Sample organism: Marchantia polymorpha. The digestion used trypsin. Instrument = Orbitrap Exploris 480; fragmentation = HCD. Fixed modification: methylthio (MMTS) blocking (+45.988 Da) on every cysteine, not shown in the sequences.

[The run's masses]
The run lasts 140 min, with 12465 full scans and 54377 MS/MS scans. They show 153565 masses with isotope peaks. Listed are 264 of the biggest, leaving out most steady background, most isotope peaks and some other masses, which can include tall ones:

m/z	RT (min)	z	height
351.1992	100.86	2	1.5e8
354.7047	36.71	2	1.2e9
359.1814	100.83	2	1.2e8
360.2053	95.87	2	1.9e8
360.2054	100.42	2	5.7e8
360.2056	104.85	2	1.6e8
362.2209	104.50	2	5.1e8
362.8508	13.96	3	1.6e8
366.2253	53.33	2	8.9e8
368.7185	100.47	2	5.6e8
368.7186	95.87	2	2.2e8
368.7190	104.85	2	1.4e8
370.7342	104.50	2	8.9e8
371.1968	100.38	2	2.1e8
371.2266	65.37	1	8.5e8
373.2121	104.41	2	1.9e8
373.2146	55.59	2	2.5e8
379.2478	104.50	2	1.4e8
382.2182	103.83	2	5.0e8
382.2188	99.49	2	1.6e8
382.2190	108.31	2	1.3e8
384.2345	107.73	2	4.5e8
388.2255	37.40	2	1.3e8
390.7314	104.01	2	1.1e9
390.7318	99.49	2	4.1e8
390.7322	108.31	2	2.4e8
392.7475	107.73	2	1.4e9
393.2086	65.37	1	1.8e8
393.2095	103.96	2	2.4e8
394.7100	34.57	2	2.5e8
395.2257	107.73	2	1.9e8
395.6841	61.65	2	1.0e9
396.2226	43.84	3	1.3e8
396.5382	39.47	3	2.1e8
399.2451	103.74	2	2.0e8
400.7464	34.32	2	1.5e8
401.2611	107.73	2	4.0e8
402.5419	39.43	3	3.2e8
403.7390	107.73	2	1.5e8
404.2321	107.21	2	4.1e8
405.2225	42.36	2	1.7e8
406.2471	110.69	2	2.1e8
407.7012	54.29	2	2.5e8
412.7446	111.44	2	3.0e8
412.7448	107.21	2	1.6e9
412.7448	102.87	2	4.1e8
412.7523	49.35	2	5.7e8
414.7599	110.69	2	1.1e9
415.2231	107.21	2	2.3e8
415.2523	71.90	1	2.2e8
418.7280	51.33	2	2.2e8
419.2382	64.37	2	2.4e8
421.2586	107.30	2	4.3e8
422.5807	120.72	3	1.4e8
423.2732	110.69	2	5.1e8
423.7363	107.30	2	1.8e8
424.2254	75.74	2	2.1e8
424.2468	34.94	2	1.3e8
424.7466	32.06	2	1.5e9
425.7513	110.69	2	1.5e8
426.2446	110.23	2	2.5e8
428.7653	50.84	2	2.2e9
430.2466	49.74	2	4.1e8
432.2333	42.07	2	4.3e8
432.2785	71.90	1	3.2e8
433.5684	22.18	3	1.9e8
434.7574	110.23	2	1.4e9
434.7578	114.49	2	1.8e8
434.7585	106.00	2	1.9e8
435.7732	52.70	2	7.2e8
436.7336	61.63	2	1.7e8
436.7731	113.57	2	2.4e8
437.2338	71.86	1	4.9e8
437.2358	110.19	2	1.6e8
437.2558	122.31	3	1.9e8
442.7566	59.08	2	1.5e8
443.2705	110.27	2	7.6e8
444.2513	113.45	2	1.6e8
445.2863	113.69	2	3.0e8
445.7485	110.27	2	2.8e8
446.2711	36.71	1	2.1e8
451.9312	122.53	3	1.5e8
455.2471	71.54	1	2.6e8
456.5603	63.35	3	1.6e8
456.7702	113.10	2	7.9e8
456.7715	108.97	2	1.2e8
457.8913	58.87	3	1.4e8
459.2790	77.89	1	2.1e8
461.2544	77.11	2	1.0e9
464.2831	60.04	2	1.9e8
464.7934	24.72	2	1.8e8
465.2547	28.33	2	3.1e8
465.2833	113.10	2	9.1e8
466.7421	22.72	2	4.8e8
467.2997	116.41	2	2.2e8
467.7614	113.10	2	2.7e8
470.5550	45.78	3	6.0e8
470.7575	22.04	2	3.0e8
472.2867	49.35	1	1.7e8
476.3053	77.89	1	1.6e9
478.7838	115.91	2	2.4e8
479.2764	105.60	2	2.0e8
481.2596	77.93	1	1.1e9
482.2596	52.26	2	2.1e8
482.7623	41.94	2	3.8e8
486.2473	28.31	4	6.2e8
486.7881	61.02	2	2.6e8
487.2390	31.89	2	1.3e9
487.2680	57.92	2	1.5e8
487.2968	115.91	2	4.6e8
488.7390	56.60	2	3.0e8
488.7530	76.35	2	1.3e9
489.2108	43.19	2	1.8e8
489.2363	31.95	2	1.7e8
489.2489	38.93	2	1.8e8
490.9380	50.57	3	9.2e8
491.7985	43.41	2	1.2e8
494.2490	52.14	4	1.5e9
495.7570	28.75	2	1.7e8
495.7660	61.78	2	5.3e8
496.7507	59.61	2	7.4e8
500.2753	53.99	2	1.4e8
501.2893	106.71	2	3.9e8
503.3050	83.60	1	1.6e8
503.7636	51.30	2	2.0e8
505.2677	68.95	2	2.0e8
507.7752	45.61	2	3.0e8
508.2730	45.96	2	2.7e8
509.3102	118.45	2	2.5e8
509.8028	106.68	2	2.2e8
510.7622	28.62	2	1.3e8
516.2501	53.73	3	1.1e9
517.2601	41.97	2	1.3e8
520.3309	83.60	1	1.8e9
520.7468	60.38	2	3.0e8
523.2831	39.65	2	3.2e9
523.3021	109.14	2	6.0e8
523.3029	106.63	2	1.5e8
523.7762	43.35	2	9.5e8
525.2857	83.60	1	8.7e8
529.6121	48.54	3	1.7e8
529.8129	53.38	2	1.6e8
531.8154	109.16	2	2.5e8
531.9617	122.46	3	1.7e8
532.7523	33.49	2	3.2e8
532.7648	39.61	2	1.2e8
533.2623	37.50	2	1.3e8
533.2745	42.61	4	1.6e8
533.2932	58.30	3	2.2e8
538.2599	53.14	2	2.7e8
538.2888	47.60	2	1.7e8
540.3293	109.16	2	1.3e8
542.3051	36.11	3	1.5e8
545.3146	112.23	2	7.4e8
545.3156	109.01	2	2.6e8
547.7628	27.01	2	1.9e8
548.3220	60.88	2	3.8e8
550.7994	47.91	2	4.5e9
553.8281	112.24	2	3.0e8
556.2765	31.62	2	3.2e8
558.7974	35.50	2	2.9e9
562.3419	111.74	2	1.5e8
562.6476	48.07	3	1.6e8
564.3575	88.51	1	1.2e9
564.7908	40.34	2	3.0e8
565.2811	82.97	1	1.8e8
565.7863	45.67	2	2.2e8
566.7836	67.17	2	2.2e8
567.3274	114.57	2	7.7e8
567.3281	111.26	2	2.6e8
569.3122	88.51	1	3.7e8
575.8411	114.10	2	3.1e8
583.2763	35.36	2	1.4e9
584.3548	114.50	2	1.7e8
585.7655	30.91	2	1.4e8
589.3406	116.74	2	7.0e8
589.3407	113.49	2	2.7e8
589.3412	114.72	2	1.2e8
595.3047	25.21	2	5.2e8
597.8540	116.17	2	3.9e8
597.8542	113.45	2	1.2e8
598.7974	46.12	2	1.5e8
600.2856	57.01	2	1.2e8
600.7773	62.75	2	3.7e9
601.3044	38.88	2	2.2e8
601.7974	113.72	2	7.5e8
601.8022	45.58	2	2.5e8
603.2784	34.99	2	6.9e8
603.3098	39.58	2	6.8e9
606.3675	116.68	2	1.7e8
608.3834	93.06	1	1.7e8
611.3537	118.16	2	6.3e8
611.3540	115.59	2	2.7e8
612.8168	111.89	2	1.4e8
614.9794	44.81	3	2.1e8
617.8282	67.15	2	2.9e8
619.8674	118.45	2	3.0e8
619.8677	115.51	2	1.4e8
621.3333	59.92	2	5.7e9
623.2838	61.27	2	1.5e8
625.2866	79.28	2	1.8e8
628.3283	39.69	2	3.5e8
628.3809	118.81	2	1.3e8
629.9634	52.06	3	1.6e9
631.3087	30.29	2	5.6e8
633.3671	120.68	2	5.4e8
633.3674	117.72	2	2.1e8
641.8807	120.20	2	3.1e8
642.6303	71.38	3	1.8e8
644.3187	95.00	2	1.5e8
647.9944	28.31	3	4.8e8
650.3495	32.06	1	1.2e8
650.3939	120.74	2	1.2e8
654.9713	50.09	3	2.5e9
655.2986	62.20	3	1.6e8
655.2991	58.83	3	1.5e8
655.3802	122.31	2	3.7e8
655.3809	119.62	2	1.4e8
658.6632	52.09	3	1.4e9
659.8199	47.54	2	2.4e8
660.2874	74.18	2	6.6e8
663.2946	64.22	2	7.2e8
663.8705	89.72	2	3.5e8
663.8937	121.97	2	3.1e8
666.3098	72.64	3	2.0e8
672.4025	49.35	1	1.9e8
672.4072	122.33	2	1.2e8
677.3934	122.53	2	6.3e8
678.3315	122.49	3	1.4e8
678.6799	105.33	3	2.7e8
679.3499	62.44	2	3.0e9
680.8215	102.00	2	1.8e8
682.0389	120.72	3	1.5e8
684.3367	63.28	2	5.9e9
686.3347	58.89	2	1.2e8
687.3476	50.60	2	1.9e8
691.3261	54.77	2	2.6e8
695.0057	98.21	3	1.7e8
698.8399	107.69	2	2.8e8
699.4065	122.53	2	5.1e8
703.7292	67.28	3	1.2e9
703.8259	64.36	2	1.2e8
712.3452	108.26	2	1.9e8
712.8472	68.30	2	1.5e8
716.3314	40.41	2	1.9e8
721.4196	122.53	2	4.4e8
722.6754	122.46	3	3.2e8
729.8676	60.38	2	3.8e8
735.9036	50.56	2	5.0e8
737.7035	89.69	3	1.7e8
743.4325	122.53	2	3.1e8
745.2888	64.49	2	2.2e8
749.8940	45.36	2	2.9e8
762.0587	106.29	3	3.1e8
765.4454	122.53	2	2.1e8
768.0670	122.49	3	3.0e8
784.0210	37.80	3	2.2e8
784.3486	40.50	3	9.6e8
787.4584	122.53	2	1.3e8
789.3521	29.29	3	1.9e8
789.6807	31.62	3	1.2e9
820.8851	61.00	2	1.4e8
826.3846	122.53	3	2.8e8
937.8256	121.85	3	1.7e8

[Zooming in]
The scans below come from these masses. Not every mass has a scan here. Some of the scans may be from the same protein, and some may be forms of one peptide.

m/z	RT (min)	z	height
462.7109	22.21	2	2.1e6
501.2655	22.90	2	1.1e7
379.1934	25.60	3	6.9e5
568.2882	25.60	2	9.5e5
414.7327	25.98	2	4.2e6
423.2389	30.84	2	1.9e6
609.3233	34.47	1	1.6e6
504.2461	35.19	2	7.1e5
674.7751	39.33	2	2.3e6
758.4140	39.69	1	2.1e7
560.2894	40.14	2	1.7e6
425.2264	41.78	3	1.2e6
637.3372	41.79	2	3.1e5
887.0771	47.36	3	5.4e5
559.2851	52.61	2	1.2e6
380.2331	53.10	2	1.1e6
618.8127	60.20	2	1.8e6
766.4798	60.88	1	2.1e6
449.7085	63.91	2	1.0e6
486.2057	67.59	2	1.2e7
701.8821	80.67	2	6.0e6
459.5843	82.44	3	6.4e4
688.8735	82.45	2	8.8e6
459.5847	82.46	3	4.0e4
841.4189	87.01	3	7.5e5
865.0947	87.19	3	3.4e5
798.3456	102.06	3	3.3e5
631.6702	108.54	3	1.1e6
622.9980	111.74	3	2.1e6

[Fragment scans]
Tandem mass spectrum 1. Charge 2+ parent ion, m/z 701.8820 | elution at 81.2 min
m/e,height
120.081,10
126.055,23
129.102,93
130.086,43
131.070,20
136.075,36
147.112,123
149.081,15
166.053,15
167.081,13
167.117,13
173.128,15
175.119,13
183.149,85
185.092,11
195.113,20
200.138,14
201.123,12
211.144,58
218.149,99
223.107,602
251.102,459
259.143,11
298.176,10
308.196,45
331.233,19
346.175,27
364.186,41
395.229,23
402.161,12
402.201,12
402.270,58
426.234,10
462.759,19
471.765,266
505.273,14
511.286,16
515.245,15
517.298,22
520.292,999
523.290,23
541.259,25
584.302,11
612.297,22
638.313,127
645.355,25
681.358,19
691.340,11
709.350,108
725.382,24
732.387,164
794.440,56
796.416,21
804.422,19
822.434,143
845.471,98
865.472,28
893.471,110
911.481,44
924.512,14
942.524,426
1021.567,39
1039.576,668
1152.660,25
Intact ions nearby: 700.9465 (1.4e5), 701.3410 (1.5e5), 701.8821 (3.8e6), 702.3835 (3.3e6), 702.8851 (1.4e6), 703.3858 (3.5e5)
Assigned peaks: 147.11 y1 +K, 218.15 y2 +A, 331.23 y3 +L, 402.27 y4 +A, 517.30 y5 +D, 645.36 y6 +Q, 732.39 y7 +S, 845.47 y8 +L, 942.52 y9 +P, 471.77 y9^2, 1039.58 y10 +P, 520.29 y10^2, 1152.66 y11 +L, 251.10 b2 +SY, 364.19 b3 +L, 129.10 y1-H2O, 130.09 y1-NH3, 200.14 y2-H2O, 201.12 y2-NH3, 924.51 y9-H2O, 462.76 y9-H2O^2, 1021.57 y10-H2O, 511.29 y10-H2O^2, 346.18 b3-H2O, 223.11 a2, 167.12 int(PP-CO), 183.15 int(LP-CO), 195.11 int(PP), 211.14 int(LP), 298.18 int(PLS), 308.20 int(LPP), 395.23 int(PPLS), 402.16 int(SQDA), 426.23 int(PLSQ), 523.29 int(PPLSQ), 541.26 int(PLSQD), 612.30 int(PLSQDA), 638.31 int(PPLSQD), 136.08 imm Y
Leading candidate: SYLPPLSQDALAK, secure, 99%

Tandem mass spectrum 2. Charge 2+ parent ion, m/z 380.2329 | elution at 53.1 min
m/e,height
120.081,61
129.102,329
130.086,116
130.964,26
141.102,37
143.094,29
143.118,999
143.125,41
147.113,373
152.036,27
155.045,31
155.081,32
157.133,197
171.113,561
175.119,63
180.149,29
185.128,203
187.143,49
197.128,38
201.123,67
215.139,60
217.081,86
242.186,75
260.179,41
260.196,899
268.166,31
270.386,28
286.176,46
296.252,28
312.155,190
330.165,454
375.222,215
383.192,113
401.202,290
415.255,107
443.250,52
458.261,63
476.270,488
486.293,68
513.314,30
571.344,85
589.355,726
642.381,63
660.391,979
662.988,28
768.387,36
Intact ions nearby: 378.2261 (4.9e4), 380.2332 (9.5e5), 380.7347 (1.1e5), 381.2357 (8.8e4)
Assigned peaks: 147.11 y1 +K, 260.20 y2 +L, 375.22 y3 +D, 476.27 y4 +T, 589.36 y5 +L, 660.39 y6 +A, 171.11 b2 +VA, 129.10 y1-H2O, 130.09 y1-NH3, 242.19 y2-H2O, 458.26 y4-H2O, 571.34 y5-H2O, 286.18 y5-H2O^2, 642.38 y6-H2O, 143.12 a2, 157.13 int(AL-CO), 185.13 int(AL), 187.14 int(LT-CO), 197.13 int(LT-H2O), 215.14 int(LT), 217.08 int(TD), 312.16 int(LTD-H2O), 330.17 int(LTD), 401.20 int(ALTD), 443.25 int(LTDL)
Leading candidate: VALTDLK, secure, 98%

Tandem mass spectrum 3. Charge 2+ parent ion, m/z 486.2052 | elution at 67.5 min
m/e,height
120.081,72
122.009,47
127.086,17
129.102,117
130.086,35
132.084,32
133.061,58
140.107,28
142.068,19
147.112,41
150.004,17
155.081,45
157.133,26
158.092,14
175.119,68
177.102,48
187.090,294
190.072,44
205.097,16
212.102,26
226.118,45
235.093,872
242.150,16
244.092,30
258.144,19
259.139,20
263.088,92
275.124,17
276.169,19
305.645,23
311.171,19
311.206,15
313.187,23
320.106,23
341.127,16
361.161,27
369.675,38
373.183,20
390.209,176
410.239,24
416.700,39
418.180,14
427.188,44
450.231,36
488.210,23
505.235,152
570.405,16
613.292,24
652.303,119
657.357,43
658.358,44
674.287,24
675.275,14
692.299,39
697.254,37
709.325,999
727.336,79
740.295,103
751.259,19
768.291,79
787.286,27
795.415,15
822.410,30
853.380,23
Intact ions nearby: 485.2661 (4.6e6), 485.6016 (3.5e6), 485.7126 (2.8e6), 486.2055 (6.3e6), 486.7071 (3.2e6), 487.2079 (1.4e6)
Assigned peaks: 175.12 y1 +R, 276.17 y2 +T, 390.21 y3 +N, 505.24 y4 +D, 652.30 y5 +F, 709.33 y6 +G, 822.41 y7 +L, 263.09 b2 +CL, 320.11 b3 +G, 158.09 y1-NH3, 259.14 y2-NH3, 373.18 y3-NH3, 488.21 y4-NH3, 692.30 y6-NH3, 122.01 a1, 235.09 a2, 177.10 int(GF-CO), 205.10 int(GF), 120.08 imm F
Leading candidate: CLGFDNTR, secure, 99%

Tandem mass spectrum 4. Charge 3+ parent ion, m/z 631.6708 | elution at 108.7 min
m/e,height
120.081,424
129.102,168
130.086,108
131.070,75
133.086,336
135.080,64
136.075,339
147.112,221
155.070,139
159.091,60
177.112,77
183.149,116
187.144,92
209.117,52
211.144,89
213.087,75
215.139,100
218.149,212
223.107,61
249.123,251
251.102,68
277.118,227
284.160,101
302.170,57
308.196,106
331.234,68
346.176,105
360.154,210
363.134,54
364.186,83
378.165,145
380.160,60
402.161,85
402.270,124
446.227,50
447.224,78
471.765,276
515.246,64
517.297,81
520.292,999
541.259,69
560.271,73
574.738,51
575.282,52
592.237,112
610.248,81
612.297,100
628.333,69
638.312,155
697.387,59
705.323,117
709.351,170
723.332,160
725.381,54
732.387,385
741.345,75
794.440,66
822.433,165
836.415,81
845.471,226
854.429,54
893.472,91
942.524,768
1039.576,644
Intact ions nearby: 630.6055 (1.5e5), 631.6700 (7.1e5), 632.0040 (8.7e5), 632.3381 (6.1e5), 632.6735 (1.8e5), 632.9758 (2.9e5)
Against scan 1, this peptide measures about 490.24 Da heavier. Recurring here: that scan's y4, y5, y7, y8, y9, y9^2, y10 and y10^2. Moved by the same mass: that scan's b2 to 741.35 (b6 here), b3 to 854.43 (b7 here).
Assigned peaks: 147.11 y1 +K, 218.15 y2 +A, 331.23 y3 +L, 402.27 y4 +A, 517.30 y5 +D, 732.39 y7 +SQ, 845.47 y8 +L, 942.52 y9 +P, 471.77 y9^2, 1039.58 y10 +P, 520.29 y10^2, 277.12 b2 +FE, 378.17 b3 +T, 741.35 b6 +LSY, 854.43 b7 +L, 129.10 y1-H2O, 130.09 y1-NH3, 628.33 y6-NH3, 360.15 b3-H2O, 560.27 b5-H2O, 723.33 b6-H2O, 836.42 b7-H2O, 249.12 a2, 183.15 int(LP-CO), 187.14 int(TL-CO), 211.14 int(LP), 215.14 int(TL), 223.11 int(SY-CO), 251.10 int(SY), 284.16 int(TLS-H2O), 302.17 int(TLS), 308.20 int(LPP), 346.18 int(LSY-H2O), 364.19 int(LSY), 402.16 int(SQDA), 541.26 int(PLSQD), 612.30 int(PLSQDA), 638.31 int(PPLSQD), 120.08 imm F, 136.08 imm Y
Leading candidate: FETLSYLPPLSQDALAK, secure, 99%

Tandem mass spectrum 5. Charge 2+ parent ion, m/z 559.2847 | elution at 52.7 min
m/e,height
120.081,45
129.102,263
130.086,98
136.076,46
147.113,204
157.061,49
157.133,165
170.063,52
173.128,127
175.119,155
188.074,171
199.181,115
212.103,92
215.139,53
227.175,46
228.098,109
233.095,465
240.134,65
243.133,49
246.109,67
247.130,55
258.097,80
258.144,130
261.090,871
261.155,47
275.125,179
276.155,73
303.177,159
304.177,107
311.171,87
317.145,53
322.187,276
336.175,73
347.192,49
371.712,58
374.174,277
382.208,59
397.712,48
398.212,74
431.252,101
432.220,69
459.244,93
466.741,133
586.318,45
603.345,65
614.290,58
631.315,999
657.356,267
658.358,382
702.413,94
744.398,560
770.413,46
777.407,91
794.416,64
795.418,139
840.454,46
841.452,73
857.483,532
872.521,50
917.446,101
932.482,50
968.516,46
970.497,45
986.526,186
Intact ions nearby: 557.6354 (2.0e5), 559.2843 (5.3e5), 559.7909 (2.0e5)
Assigned peaks: 175.12 y1 +R, 303.18 y2 +Q, 432.22 y3 +E, 631.32 y5 +AQ, 744.40 y6 +I, 857.48 y7 +L, 986.53 y8 +E, 261.09 b2 +ME, 374.17 b3 +L, 614.29 y5-NH3, 840.45 y7-NH3, 968.52 y8-H2O, 233.10 a2, 199.18 int(LI-CO), 215.14 int(EL-CO), 227.18 int(LI), 243.13 int(EL)
Leading candidate: MELIAQEQR, secure, 99%

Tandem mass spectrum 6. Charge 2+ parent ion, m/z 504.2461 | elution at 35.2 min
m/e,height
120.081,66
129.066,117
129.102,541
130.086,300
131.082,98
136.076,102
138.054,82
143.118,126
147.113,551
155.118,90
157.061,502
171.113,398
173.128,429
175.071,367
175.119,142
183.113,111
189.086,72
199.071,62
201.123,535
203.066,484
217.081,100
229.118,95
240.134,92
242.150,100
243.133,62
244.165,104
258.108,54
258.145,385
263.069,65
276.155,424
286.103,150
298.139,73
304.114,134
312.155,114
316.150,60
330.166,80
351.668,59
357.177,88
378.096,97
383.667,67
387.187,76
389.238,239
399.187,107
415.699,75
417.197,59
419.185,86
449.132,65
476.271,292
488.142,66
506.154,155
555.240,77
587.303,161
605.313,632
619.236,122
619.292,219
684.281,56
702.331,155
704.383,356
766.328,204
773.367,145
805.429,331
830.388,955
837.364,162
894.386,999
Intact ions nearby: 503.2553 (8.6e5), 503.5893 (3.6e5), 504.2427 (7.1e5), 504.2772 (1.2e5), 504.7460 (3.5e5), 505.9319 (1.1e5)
Assigned peaks: 147.11 y1 +K, 276.16 y2 +E, 389.24 y3 +I, 476.27 y4 +S, 605.31 y5 +E, 704.38 y6 +V, 805.43 y7 +T, 203.07 b2 +SD, 304.11 b3 +T, 129.10 y1-H2O, 130.09 y1-NH3, 258.15 y2-H2O, 587.30 y5-H2O, 286.10 b3-H2O, 175.07 a2, 298.14 int(DTV-H2O), 312.16 int(TVE-H2O), 316.15 int(DTV), 330.17 int(TVE), 417.20 int(TVES)
Leading candidate: SDTVESIEK, secure, 99%

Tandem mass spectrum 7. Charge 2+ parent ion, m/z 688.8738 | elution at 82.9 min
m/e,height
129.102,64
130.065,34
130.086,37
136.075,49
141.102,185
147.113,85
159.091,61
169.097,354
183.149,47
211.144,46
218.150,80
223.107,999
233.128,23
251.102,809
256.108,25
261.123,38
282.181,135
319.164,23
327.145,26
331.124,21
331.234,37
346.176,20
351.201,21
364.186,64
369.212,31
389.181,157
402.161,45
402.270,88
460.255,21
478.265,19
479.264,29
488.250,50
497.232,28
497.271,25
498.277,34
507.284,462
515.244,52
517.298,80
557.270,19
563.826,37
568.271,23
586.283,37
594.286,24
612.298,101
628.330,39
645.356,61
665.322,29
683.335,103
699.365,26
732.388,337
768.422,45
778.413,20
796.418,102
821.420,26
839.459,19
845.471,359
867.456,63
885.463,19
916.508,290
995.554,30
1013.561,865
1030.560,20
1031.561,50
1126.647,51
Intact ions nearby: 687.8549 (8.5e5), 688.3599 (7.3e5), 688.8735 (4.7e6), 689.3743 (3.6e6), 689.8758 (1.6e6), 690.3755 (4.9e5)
Assigned peaks: 147.11 y1 +K, 218.15 y2 +A, 331.23 y3 +L, 402.27 y4 +A, 517.30 y5 +D, 845.47 y8 +LSQ, 916.51 y9 +A, 1013.56 y10 +P, 507.28 y10^2, 1126.65 y11 +L, 563.83 y11^2, 251.10 b2 +SY, 364.19 b3 +L, 645.36 b6 +PAL, 732.39 b7 +S, 129.10 y1-H2O, 130.09 y1-NH3, 628.33 y6-NH3, 995.55 y10-H2O, 498.28 y10-H2O^2, 346.18 b3-H2O, 223.11 a2, 141.10 int(PA-CO), 169.10 int(PA), 183.15 int(LP-CO), 211.14 int(LP), 282.18 int(LPA), 331.12 int(SQD), 369.21 int(PALS), 402.16 int(SQDA), 497.27 int(PALSQ), 612.30 int(PALSQD), 136.08 imm Y
Leading candidate: SYLPALSQDALAK, secure, 99%

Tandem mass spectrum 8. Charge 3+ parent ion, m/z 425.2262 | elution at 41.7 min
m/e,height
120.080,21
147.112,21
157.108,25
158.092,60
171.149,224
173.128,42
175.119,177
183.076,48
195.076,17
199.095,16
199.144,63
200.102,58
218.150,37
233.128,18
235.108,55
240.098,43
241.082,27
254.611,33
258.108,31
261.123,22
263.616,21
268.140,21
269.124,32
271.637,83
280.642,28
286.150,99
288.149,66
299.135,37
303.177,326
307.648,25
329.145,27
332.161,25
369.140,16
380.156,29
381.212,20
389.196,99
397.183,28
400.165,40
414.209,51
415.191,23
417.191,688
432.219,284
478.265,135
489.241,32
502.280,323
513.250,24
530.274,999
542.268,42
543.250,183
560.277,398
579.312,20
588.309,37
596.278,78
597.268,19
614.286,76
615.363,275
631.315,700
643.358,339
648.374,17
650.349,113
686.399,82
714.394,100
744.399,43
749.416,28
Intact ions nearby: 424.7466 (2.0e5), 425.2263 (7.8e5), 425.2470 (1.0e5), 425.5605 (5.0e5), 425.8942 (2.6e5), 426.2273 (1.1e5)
Against scan 5, the neutral mass is about 156.10 Da heavier. The peaks in common include scan 5's y1, y2, y3, y5 and y6. Moved by the same mass: that scan's b2 to 417.19 (b3 here), b3 to 530.27 (b4 here).
Assigned peaks: 175.12 y1 +R, 303.18 y2 +Q, 432.22 y3 +E, 560.28 y4 +Q, 280.64 y4^2, 631.32 y5 +A, 744.40 y6 +I, 288.15 b2 +RM, 417.19 b3 +E, 530.27 b4 +L, 643.36 b5 +I, 714.39 b6 +A, 157.11 y1-H2O, 158.09 y1-NH3, 286.15 y2-NH3, 414.21 y3-H2O, 415.19 y3-NH3, 542.27 y4-H2O, 543.25 y4-NH3, 271.64 y4-H2O^2, 614.29 y5-NH3, 307.65 y5-NH3^2, 400.17 b3-NH3, 513.25 b4-NH3, 389.20 a3, 502.28 a4, 615.36 a5, 686.40 a6, 200.10 int(AQ), 240.10 int(QE-H2O), 258.11 int(QE), 329.15 int(AQE)
Leading candidate: RMELIAQEQR, secure, 99%

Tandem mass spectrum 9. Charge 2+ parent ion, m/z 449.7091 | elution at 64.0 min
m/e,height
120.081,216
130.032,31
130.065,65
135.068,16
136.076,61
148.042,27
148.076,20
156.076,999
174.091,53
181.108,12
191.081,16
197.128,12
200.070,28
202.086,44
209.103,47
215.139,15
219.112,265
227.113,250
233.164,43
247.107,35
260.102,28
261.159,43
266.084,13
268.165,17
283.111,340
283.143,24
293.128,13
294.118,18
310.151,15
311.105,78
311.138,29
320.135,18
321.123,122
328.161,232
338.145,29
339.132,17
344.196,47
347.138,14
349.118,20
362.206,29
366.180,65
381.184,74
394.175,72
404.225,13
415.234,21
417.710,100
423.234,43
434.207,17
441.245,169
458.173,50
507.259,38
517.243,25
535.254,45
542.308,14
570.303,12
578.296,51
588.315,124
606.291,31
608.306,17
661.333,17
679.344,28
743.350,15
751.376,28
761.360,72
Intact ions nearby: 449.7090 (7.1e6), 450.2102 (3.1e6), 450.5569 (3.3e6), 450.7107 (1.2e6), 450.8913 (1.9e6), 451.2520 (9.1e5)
Assigned peaks: nothing assigned
Leading candidate: unknown

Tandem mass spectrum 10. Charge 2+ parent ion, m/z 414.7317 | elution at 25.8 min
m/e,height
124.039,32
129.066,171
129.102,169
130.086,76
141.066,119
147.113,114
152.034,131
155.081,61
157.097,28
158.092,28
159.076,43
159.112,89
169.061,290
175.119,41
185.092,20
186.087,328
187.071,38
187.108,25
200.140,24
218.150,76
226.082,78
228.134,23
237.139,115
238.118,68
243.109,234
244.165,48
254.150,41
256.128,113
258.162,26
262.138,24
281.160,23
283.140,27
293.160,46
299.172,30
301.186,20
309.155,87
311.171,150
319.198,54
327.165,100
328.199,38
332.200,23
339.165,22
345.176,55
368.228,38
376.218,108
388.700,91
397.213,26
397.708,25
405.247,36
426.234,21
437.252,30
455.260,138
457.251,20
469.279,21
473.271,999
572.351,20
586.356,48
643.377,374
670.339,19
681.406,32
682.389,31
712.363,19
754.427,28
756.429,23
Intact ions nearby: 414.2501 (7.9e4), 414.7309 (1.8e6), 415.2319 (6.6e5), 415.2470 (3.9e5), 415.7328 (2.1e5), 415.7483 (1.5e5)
Assigned peaks: 147.11 y1 +K, 218.15 y2 +A, 319.20 y3 +T, 376.22 y4 +G, 473.27 y5 +P, 237.14 y5^2, 586.36 y6 +L, 643.38 y7 +G, 186.09 b2 +GQ, 243.11 b3 +G, 129.10 y1-H2O, 130.09 y1-NH3, 200.14 y2-H2O, 301.19 y3-H2O, 455.26 y5-H2O, 228.13 y5-H2O^2, 169.06 b2-NH3, 226.08 b3-NH3, 339.17 b4-NH3, 158.09 a2, 141.07 int(GT-H2O), 155.08 int(PG), 159.08 int(GT), 238.12 int(PGT-H2O), 256.13 int(PGT), 299.17 int(QGL), 327.17 int(PGTA)
Leading candidate: GQGLPGTAK, secure, 99%

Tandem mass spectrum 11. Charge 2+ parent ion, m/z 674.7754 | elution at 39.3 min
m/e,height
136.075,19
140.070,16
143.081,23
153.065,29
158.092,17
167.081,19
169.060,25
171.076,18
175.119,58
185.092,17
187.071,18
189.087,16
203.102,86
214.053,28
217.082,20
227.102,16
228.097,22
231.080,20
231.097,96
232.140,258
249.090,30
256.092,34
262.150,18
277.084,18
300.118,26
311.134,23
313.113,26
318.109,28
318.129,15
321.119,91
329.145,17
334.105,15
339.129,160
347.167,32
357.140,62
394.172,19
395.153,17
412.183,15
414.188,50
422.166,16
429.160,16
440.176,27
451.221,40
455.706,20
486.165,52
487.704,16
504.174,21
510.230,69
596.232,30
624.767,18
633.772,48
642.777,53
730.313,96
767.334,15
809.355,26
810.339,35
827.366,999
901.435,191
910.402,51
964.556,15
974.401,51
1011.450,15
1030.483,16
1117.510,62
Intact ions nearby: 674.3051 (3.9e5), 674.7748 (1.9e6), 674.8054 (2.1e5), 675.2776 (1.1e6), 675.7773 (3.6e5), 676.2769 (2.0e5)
Assigned peaks: 175.12 y1 +R, 232.14 y2 +G, 347.17 y3 +D, 510.23 y4 +Y, 730.31 y6 +GY, 827.37 y7 +P, 414.19 y7^2, 974.40 y8 +M(+15.99), 487.70 y8^2, 187.07 b2 +EG, 158.09 y1-NH3, 809.36 y7-H2O, 810.34 y7-NH3, 910.40 y8-CH4SO, 455.71 y8-CH4SO^2, 1011.45 y9-CH4SO, 169.06 b2-H2O, 256.09 b3-H2O, 357.14 b4-H2O, 504.17 b5-H2O, 642.78 prec-CH4SO^2, 171.08 int(ST-H2O), 189.09 int(ST), 231.08 int(TM(+15.99)-H2O), 249.09 int(TM(+15.99)), 596.23 int(PGYYD), 136.08 imm Y
Leading candidate: EGSTM(+15.99)PGYYDGR, secure, 99%

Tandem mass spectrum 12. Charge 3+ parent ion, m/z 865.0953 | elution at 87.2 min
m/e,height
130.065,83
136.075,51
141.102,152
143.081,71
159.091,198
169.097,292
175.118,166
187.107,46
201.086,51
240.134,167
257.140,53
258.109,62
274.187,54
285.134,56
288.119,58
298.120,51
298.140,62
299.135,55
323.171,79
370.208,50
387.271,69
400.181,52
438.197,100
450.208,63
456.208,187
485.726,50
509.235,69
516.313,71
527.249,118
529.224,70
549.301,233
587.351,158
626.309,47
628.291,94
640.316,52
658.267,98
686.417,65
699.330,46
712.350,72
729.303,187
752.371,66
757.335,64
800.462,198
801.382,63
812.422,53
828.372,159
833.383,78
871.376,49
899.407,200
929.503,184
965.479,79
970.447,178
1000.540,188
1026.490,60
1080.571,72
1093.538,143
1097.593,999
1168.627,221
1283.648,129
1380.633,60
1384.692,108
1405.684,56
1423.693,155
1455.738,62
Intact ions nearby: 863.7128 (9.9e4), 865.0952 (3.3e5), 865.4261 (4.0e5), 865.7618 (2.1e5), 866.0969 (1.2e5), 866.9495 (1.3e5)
Assigned peaks: 175.12 y1 +R, 274.19 y2 +V, 387.27 y3 +I, 516.31 y4 +E, 587.35 y5 +A, 686.42 y6 +V, 800.46 y7 +N, 929.50 y8 +E, 1000.54 y9 +A, 1097.59 y10 +P, 549.30 y10^2, 1168.63 y11 +A, 1283.65 y12 +D, 1384.69 y13 +T, 1455.74 y14 +A, 812.42 y16^2 +PA, 143.08 b2 +AA, 400.18 b5 +EGA, 529.22 b6 +E, 658.27 b7 +E, 729.30 b8 +A, 828.37 b9 +V, 899.41 b10 +A, 970.45 b11 +A, 1080.57 y10-NH3, 141.10 int(AP-CO), 169.10 int(AP), 201.09 int(AE), 240.13 int(AAP), 258.11 int(AEG), 288.12 int(ATD), 298.14 int(PAE), 456.21 int(PAATD), 527.25 int(PAATDA)
Leading candidate: AAEGAEEAVAAPAATDAPAENVAEIVR, secure, 99%

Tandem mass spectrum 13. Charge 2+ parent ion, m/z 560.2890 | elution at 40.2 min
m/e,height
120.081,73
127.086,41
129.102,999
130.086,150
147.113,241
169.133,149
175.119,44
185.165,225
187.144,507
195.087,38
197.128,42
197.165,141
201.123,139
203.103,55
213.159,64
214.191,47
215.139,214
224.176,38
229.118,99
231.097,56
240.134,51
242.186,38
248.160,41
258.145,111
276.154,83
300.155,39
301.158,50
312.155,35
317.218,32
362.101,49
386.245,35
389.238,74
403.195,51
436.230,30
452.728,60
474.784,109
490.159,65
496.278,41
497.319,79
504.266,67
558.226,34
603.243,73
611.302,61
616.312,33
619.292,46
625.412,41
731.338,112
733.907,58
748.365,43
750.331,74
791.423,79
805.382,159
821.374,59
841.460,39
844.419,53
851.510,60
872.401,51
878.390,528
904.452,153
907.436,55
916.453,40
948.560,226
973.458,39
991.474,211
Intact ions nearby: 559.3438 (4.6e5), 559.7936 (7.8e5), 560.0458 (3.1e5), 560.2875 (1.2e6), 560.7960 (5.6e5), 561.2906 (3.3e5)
Assigned peaks: 147.11 y1 +K, 276.15 y2 +E, 389.24 y3 +I, 504.27 y4 +D, 619.29 y5 +D, 750.33 y6 +M, 821.37 y7 +A, 878.39 y8 +G, 991.47 y9 +I, 242.19 b2 +KI, 616.31 b6, 731.34 b7 +D, 844.42 b8 +I, 973.46 b9 +E, 129.10 y1-H2O, 130.09 y1-NH3, 258.15 y2-H2O, 224.18 b2-H2O, 214.19 a2, 362.10 int(MDD)
Leading candidate: KIGAMDDIEK, secure, 99%

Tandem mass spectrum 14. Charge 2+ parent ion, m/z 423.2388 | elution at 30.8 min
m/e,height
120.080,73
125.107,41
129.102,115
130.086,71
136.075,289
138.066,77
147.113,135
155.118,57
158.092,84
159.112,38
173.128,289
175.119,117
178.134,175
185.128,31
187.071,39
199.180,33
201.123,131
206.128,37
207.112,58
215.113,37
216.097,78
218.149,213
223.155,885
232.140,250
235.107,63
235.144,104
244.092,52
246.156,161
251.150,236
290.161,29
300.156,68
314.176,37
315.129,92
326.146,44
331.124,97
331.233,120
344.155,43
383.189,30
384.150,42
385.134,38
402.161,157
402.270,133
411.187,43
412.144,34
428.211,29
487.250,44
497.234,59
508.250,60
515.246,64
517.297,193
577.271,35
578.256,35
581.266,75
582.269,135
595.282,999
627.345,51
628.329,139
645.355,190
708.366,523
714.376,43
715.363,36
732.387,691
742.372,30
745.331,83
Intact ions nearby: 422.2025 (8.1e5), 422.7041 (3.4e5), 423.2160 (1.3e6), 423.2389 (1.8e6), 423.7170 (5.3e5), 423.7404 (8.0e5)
Against scan 7, this peptide measures about 531.27 Da lighter. Shared peaks include that scan's y1, y2, y3, y4 and y5. Moved by the same mass: scan 7's b7 to 201.12 (b2 here).
Assigned peaks: 147.11 y1 +K, 218.15 y2 +A, 331.23 y3 +L, 402.27 y4 +A, 517.30 y5 +D, 645.36 y6 +Q, 732.39 y7 +S, 201.12 b2 +LS, 515.25 b5 +QDA, 628.33 b6 +L, 129.10 y1-H2O, 130.09 y1-NH3, 627.35 y6-H2O, 314.18 y6-H2O^2, 714.38 y7-H2O, 715.36 y7-NH3, 497.23 b5-H2O, 173.13 a2, 487.25 a5, 300.16 int(DAL), 315.13 int(QDA), 331.12 int(SQD), 402.16 int(SQDA), 428.21 int(QDAL)
Leading candidate: LSQDALAK, secure, 99%

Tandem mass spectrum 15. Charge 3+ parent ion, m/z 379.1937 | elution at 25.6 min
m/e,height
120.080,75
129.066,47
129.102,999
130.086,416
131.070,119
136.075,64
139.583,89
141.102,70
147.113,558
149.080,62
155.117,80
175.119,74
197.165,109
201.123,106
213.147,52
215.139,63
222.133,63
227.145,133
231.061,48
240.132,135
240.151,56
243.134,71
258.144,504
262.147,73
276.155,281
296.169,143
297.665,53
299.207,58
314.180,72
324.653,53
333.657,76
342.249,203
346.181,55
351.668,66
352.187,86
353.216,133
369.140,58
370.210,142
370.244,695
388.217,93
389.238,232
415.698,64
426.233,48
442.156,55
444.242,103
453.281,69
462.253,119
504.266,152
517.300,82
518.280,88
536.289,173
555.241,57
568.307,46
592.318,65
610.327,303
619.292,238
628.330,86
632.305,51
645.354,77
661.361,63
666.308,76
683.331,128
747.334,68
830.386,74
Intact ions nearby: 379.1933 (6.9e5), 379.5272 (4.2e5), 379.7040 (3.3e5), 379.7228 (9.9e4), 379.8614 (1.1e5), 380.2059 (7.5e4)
Relative to scan 13, the neutral mass is about 16.00 Da heavier. Shared peaks include scan 13's y1, y2, y3, y4 and y5. Moved by the same mass: scan 13's b6 to 632.31, b7 to 747.33.
Assigned peaks: 147.11 y1 +K, 276.16 y2 +E, 389.24 y3 +I, 504.27 y4 +D, 619.29 y5 +D, 299.21 b3 +KIG, 370.24 b4 +A, 632.31 b6 +M(+15.99)D, 747.33 b7 +D, 129.10 y1-H2O, 130.09 y1-NH3, 258.14 y2-H2O, 830.39 y8-CH4SO, 141.10 b3-H2O^2, 353.22 b4-NH3, 453.28 b5-CH4SO, 568.31 b6-CH4SO, 683.33 b7-CH4SO, 342.25 a4
Leading candidate: KIGAM(+15.99)DDIEK, secure, 99%

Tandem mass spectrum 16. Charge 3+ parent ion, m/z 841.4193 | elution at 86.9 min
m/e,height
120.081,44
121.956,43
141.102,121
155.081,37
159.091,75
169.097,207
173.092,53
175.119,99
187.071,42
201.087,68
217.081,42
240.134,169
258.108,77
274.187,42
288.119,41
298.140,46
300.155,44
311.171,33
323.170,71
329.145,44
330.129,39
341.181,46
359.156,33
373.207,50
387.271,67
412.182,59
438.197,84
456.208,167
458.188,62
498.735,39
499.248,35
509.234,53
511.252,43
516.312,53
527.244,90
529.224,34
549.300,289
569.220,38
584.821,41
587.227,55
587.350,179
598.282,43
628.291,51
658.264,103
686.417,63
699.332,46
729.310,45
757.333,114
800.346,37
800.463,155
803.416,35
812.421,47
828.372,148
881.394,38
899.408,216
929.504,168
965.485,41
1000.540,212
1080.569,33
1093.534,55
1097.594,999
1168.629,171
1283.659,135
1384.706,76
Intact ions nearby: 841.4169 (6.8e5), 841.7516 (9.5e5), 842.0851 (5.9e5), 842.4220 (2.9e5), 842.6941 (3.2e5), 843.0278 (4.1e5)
Relative to scan 12, the neutral mass is about 71.03 Da lighter. Recurring here: scan 12's y8, y9, y10, y10^2, y11, y12, y13 and y16^2. Shifted by that mass: that scan's b5 to 329.15 (b4 here), b6 to 458.19 (b5 here), b7 to 587.23 (b6 here), b8 to 658.26 (b7 here), b9 to 757.33 (b8 here).
Assigned peaks: 175.12 y1 +R, 274.19 y2 +V, 387.27 y3 +I, 516.31 y4 +E, 587.35 y5 +A, 686.42 y6 +V, 800.46 y7 +N, 929.50 y8 +E, 1000.54 y9 +A, 1097.59 y10 +P, 549.30 y10^2, 1168.63 y11 +A, 584.82 y11^2, 1283.66 y12 +D, 1384.71 y13 +T, 812.42 y16^2 +PAA, 201.09 b2 +AE, 258.11 b3 +G, 329.15 b4 +A, 458.19 b5 +E, 587.23 b6 +E, 658.26 b7 +A, 757.33 b8 +V, 828.37 b9 +A, 899.41 b10 +A, 1080.57 y10-NH3, 803.42 y16-H2O^2, 569.22 b6-H2O, 881.39 b10-H2O, 173.09 a2, 141.10 int(AP-CO), 169.10 int(AP), 187.07 int(EG), 217.08 int(TD), 240.13 int(AAP), 288.12 int(ATD), 298.14 int(PAE), 300.16 int(EAV), 311.17 int(AAPA), 330.13 int(AEE), 341.18 int(PAAT), 359.16 int(AATD), 412.18 int(PAEN), 456.21 int(PAATD), 511.25 int(PAENV), 527.24 int(PAATDA)
Leading candidate: AEGAEEAVAAPAATDAPAENVAEIVR, secure, 99%

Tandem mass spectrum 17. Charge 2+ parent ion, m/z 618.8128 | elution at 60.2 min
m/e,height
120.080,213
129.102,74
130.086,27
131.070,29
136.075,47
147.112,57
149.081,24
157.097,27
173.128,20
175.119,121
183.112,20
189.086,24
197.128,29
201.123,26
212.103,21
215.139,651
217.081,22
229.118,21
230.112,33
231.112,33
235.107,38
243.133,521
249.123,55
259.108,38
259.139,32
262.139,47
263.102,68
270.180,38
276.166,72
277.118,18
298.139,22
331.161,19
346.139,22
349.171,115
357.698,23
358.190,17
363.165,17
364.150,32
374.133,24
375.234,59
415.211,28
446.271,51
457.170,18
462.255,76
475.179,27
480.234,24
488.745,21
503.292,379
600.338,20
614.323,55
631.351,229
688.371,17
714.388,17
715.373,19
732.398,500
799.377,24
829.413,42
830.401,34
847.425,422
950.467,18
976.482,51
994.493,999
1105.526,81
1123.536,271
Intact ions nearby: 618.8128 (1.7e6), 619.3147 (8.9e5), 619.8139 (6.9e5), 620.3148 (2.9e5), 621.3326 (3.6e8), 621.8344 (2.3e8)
Assigned peaks: 175.12 y1 +R, 276.17 y2 +T, 375.23 y3 +V, 446.27 y4 +A, 503.29 y5 +G, 631.35 y6 +Q, 732.40 y7 +T, 847.43 y8 +D, 994.49 y9 +F, 1123.54 y10 +E, 243.13 b2 +IE, 259.14 y2-NH3, 614.32 y6-NH3, 714.39 y7-H2O, 715.37 y7-NH3, 357.70 y7-H2O^2, 358.19 y7-NH3^2, 829.41 y8-H2O, 830.40 y8-NH3, 415.21 y8-H2O^2, 976.48 y9-H2O, 488.75 y9-H2O^2, 1105.53 y10-H2O, 215.14 a2, 173.13 int(VT-CO), 183.11 int(VT-H2O), 189.09 int(DT-CO), 201.12 int(VT), 212.10 int(TQ-H2O), 217.08 int(DT), 230.11 int(TQ), 235.11 int(FD-CO), 249.12 int(EF-CO), 259.11 int(EF-H2O), 263.10 int(FD), 277.12 int(EF), 346.14 int(FDT-H2O), 364.15 int(FDT), 120.08 imm F
Leading candidate: IEFDTQGAVTR, secure, 99%

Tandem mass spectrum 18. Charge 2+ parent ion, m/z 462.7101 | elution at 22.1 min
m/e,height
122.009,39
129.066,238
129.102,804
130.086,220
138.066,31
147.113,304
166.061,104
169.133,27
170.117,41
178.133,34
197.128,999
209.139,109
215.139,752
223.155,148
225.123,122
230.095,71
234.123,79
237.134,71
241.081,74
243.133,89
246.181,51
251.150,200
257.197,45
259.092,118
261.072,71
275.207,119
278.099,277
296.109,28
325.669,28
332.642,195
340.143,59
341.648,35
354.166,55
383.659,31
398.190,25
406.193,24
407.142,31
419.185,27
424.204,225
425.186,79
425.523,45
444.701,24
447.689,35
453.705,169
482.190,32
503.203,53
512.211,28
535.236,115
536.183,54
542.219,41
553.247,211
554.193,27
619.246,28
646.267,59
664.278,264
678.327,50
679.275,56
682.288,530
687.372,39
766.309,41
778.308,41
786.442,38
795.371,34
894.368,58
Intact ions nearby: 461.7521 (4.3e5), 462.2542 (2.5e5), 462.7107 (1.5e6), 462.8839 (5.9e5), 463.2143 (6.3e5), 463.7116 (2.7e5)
Assigned peaks: 147.11 y1 +K, 275.21 y2 +K, 424.20 y3 +C, 553.25 y4 +E, 682.29 y5 +E, 341.65 y5^2, 795.37 y6 +I, 398.19 y6^2, 243.13 b2 +EI, 778.31 b6, 129.10 y1-H2O, 130.09 y1-NH3, 257.20 y2-H2O, 406.19 y3-H2O, 535.24 y4-H2O, 664.28 y5-H2O, 332.64 y5-H2O^2, 225.12 b2-H2O, 354.17 b3-H2O, 215.14 a2, 453.71 prec-H2O^2, 241.08 int(EE-H2O), 259.09 int(EE), 278.10 int(CK), 407.14 int(ECK), 536.18 int(EECK)
Leading candidate: EIEECKK, secure, 99%

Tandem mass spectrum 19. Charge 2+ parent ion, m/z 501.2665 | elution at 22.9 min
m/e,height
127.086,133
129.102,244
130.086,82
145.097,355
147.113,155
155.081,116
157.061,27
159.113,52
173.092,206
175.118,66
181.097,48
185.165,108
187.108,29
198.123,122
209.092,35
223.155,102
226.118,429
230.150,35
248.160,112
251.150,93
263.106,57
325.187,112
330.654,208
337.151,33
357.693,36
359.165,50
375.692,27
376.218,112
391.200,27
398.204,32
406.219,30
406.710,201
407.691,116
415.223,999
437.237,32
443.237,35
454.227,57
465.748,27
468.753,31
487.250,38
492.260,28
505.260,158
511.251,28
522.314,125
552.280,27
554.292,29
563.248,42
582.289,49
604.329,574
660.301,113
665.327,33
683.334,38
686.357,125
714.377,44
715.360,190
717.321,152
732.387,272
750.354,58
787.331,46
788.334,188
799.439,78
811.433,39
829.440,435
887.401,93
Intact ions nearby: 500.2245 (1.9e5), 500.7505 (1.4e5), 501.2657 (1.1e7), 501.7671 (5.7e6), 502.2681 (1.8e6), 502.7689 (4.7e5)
Assigned peaks: 147.11 y1 +K, 248.16 y2 +T, 376.22 y4 +GA, 505.26 y5 +E, 604.33 y6 +V, 732.39 y7 +Q, 829.44 y8 +P, 415.22 y8^2, 465.75 y9^2 +T, 173.09 b2 +AT, 398.20 b4 +PQ, 683.33 b7 +VEG, 129.10 y1-H2O, 130.09 y1-NH3, 230.15 y2-H2O, 487.25 y5-H2O, 714.38 y7-H2O, 715.36 y7-NH3, 357.69 y7-H2O^2, 811.43 y8-H2O, 406.22 y8-H2O^2, 406.71 y8-NH3^2, 155.08 b2-H2O, 665.33 b7-H2O, 145.10 a2, 492.26 prec-H2O^2, 198.12 int(PQ-CO), 226.12 int(PQ), 325.19 int(PQV), 454.23 int(PQVE), 511.25 int(PQVEG), 582.29 int(PQVEGA)
Leading candidate: ATPQVEGATK, secure, 99%

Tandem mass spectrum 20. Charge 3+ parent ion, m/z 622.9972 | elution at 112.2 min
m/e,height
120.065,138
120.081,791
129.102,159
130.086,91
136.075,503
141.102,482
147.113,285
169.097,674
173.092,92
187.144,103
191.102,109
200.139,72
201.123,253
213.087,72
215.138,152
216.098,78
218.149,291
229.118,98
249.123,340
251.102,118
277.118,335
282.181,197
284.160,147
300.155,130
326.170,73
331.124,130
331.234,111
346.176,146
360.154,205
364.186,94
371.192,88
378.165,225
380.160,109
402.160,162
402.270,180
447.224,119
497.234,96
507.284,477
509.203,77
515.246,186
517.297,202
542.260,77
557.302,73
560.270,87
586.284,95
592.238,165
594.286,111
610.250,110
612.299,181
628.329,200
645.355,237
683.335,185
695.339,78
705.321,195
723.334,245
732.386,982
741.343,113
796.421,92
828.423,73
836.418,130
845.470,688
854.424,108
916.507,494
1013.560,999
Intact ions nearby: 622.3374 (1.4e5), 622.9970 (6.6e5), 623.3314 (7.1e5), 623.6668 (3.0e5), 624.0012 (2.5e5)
Against scan 7, the neutral mass is about 490.24 Da heavier. Recurring here: scan 7's y2, y3, y4, y5, y8, y9, y10 and y10^2. Shifted by that mass: that scan's b2 to 741.34 (b6 here), b3 to 854.42 (b7 here).
Assigned peaks: 147.11 y1 +K, 218.15 y2 +A, 331.23 y3 +L, 402.27 y4 +A, 517.30 y5 +D, 645.36 y6 +Q, 732.39 y7 +S, 845.47 y8 +L, 916.51 y9 +A, 1013.56 y10 +P, 507.28 y10^2, 277.12 b2 +FE, 378.17 b3 +T, 741.34 b6 +LSY, 854.42 b7 +L, 129.10 y1-H2O, 130.09 y1-NH3, 200.14 y2-H2O, 201.12 y2-NH3, 628.33 y6-NH3, 360.15 b3-H2O, 560.27 b5-H2O, 723.33 b6-H2O, 836.42 b7-H2O, 249.12 a2, 141.10 int(PA-CO), 169.10 int(PA), 187.14 int(TL-CO), 215.14 int(TL), 216.10 int(SQ), 251.10 int(SY), 282.18 int(LPA), 300.16 int(DAL), 331.12 int(SQD), 346.18 int(LSY-H2O), 364.19 int(LSY), 371.19 int(DALA), 402.16 int(SQDA), 612.30 int(PALSQD), 120.08 imm F, 136.08 imm Y
Leading candidate: FETLSYLPALSQDALAK, secure, 99%

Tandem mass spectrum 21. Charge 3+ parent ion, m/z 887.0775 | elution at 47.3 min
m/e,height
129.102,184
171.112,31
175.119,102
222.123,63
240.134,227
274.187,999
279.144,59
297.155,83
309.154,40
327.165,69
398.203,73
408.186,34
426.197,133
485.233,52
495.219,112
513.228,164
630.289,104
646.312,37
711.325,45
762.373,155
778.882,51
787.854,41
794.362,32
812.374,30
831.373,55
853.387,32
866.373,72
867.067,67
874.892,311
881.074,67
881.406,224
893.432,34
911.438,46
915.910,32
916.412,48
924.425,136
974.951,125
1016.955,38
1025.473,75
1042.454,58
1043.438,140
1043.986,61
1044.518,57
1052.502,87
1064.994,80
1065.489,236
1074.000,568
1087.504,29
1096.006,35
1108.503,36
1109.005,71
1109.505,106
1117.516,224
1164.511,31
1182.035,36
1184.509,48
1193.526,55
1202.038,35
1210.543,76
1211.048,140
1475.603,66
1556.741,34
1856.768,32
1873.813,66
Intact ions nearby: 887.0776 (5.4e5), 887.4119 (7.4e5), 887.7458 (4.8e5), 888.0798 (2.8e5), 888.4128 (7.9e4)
Assigned peaks: nothing assigned
Leading candidate: unassigned

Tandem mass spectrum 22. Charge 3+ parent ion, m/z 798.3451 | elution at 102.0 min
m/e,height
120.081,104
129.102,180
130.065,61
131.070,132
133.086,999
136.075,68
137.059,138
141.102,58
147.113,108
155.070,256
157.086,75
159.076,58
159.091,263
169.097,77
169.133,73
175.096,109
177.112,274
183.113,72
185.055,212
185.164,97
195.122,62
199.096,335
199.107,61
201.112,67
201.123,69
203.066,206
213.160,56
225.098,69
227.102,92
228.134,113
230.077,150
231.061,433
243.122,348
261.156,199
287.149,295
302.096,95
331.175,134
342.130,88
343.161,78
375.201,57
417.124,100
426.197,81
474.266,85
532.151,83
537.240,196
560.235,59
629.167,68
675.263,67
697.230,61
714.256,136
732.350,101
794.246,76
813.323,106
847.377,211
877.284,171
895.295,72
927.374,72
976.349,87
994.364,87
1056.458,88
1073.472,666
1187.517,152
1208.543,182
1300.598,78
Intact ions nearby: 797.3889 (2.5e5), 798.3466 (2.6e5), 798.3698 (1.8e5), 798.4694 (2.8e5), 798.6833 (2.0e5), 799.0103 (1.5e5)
Assigned peaks: 147.11 y1 +K, 261.16 y2 +N, 474.27 y4 +NV, 732.35 y6 +EE, 847.38 y7 +D, 1073.47 y9 +PE, 537.24 y9^2, 1187.52 y10 +N, 1300.60 y11 +L, 231.06 b2 +DD, 302.10 b3 +A, 417.12 b4 +D, 532.15 b5 +D, 794.25 b7 +DF, 895.30 b8 +T, 994.36 b9 +V, 129.10 y1-H2O, 629.17 b6-H2O, 877.28 b8-H2O, 976.35 b9-H2O, 203.07 a2, 342.13 int(PED), 343.16 int(ENV), 714.26 int(PEDEEN), 120.08 imm F
Leading candidate: DDADDDFTVVLNPEDEENVNK, secure, 99%

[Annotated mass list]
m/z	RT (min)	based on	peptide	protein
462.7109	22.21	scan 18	EIEECKK	Ribulose bisphosphate carboxylase small subunit domain-containing protein (A0AAF6B6U5)
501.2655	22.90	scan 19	ATPQVEGATK	Large ribosomal subunit protein uL4 C-terminal domain-containing protein (A0A176W4M1)
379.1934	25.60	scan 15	KIGAM(+15.99)DDIEK	Large ribosomal subunit protein uL4 C-terminal domain-containing protein (A0A176W4M1)
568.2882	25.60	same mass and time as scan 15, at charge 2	KIGAM(+15.99)DDIEK	Large ribosomal subunit protein uL4 C-terminal domain-containing protein (A0A176W4M1)
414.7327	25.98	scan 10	GQGLPGTAK	Small-subunit processome Utp12 domain-containing protein (A0A176W9Y4)
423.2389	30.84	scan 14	LSQDALAK	Ribulose bisphosphate carboxylase small subunit domain-containing protein (A0AAF6B6U5)
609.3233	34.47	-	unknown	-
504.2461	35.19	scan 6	SDTVESIEK	Large ribosomal subunit protein uL4 C-terminal domain-containing protein (A0A176W4M1)
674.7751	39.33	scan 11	EGSTM(+15.99)PGYYDGR	Ribulose bisphosphate carboxylase small subunit domain-containing protein (A0AAF6B6U5)
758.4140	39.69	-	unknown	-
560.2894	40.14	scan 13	KIGAMDDIEK	Large ribosomal subunit protein uL4 C-terminal domain-containing protein (A0A176W4M1)
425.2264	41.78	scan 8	RMELIAQEQR	Large ribosomal subunit protein uL4 C-terminal domain-containing protein (A0A176W4M1)
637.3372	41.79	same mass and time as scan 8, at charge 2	RMELIAQEQR	Large ribosomal subunit protein uL4 C-terminal domain-containing protein (A0A176W4M1)
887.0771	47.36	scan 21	unknown	-
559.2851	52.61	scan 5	MELIAQEQR	Large ribosomal subunit protein uL4 C-terminal domain-containing protein (A0A176W4M1)
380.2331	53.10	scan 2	VALTDLK	Small-subunit processome Utp12 domain-containing protein (A0A176W9Y4)
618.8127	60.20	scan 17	IEFDTQGAVTR	Ribulose bisphosphate carboxylase small subunit domain-containing protein (A0AAF6B6U5)
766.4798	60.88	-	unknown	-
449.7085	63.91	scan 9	unknown	-
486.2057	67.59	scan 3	CLGFDNTR	Ribulose bisphosphate carboxylase small subunit domain-containing protein (A0AAF6B6U5)
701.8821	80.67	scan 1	SYLPPLSQDALAK	Ribulose bisphosphate carboxylase small subunit domain-containing protein (A0AAF6B6U5)
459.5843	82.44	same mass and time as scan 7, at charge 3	SYLPALSQDALAK	Ribulose bisphosphate carboxylase small subunit domain-containing protein (A0AAF6B6U5)
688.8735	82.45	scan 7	SYLPALSQDALAK	Ribulose bisphosphate carboxylase small subunit domain-containing protein (A0AAF6B6U5)
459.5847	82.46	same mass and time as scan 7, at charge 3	SYLPALSQDALAK	Ribulose bisphosphate carboxylase small subunit domain-containing protein (A0AAF6B6U5)
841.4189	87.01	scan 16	AEGAEEAVAAPAATDAPAENVAEIVR	Acyl carrier protein (A0A176VNJ3)
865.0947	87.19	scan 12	AAEGAEEAVAAPAATDAPAENVAEIVR	Acyl carrier protein (A0A176VNJ3)
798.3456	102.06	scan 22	DDADDDFTVVLNPEDEENVNK	Small-subunit processome Utp12 domain-containing protein (A0A176W9Y4)
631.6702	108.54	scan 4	FETLSYLPPLSQDALAK	Ribulose bisphosphate carboxylase small subunit domain-containing protein (A0AAF6B6U5)
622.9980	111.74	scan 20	FETLSYLPALSQDALAK	Ribulose bisphosphate carboxylase small subunit domain-containing protein (A0AAF6B6U5)

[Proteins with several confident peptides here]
- Scans 1, 3, 4, 7, 11, 14, 17, 18 and 20: 9 peptides of Ribulose bisphosphate carboxylase small subunit domain-containing protein (Mp_4g06040, A0AAF6B6U5). These scans cover residues 71-87, 101-111, 144-150, 160-167, 178-194 and 219-230 of its 248 residues.
- Scans 2, 10 and 22: 3 peptides of Small-subunit processome Utp12 domain-containing protein (AXG93_773s1370, A0A176W9Y4). These scans cover residues 34-40, 263-283 and 780-788 of its 983 residues.
- Scans 5, 6, 8, 13, 15 and 19: 5 peptides of Large ribosomal subunit protein uL4 C-terminal domain-containing protein (AXG93_2779s1090, A0A176W4M1). These scans cover residues 156-164, 174-183, 339-348 and 361-370 of its 404 residues.
- Scans 12 and 16: 2 peptides of Acyl carrier protein (AXG93_4697s1140, A0A176VNJ3). These scans cover residues 37-63 of its 134 residues.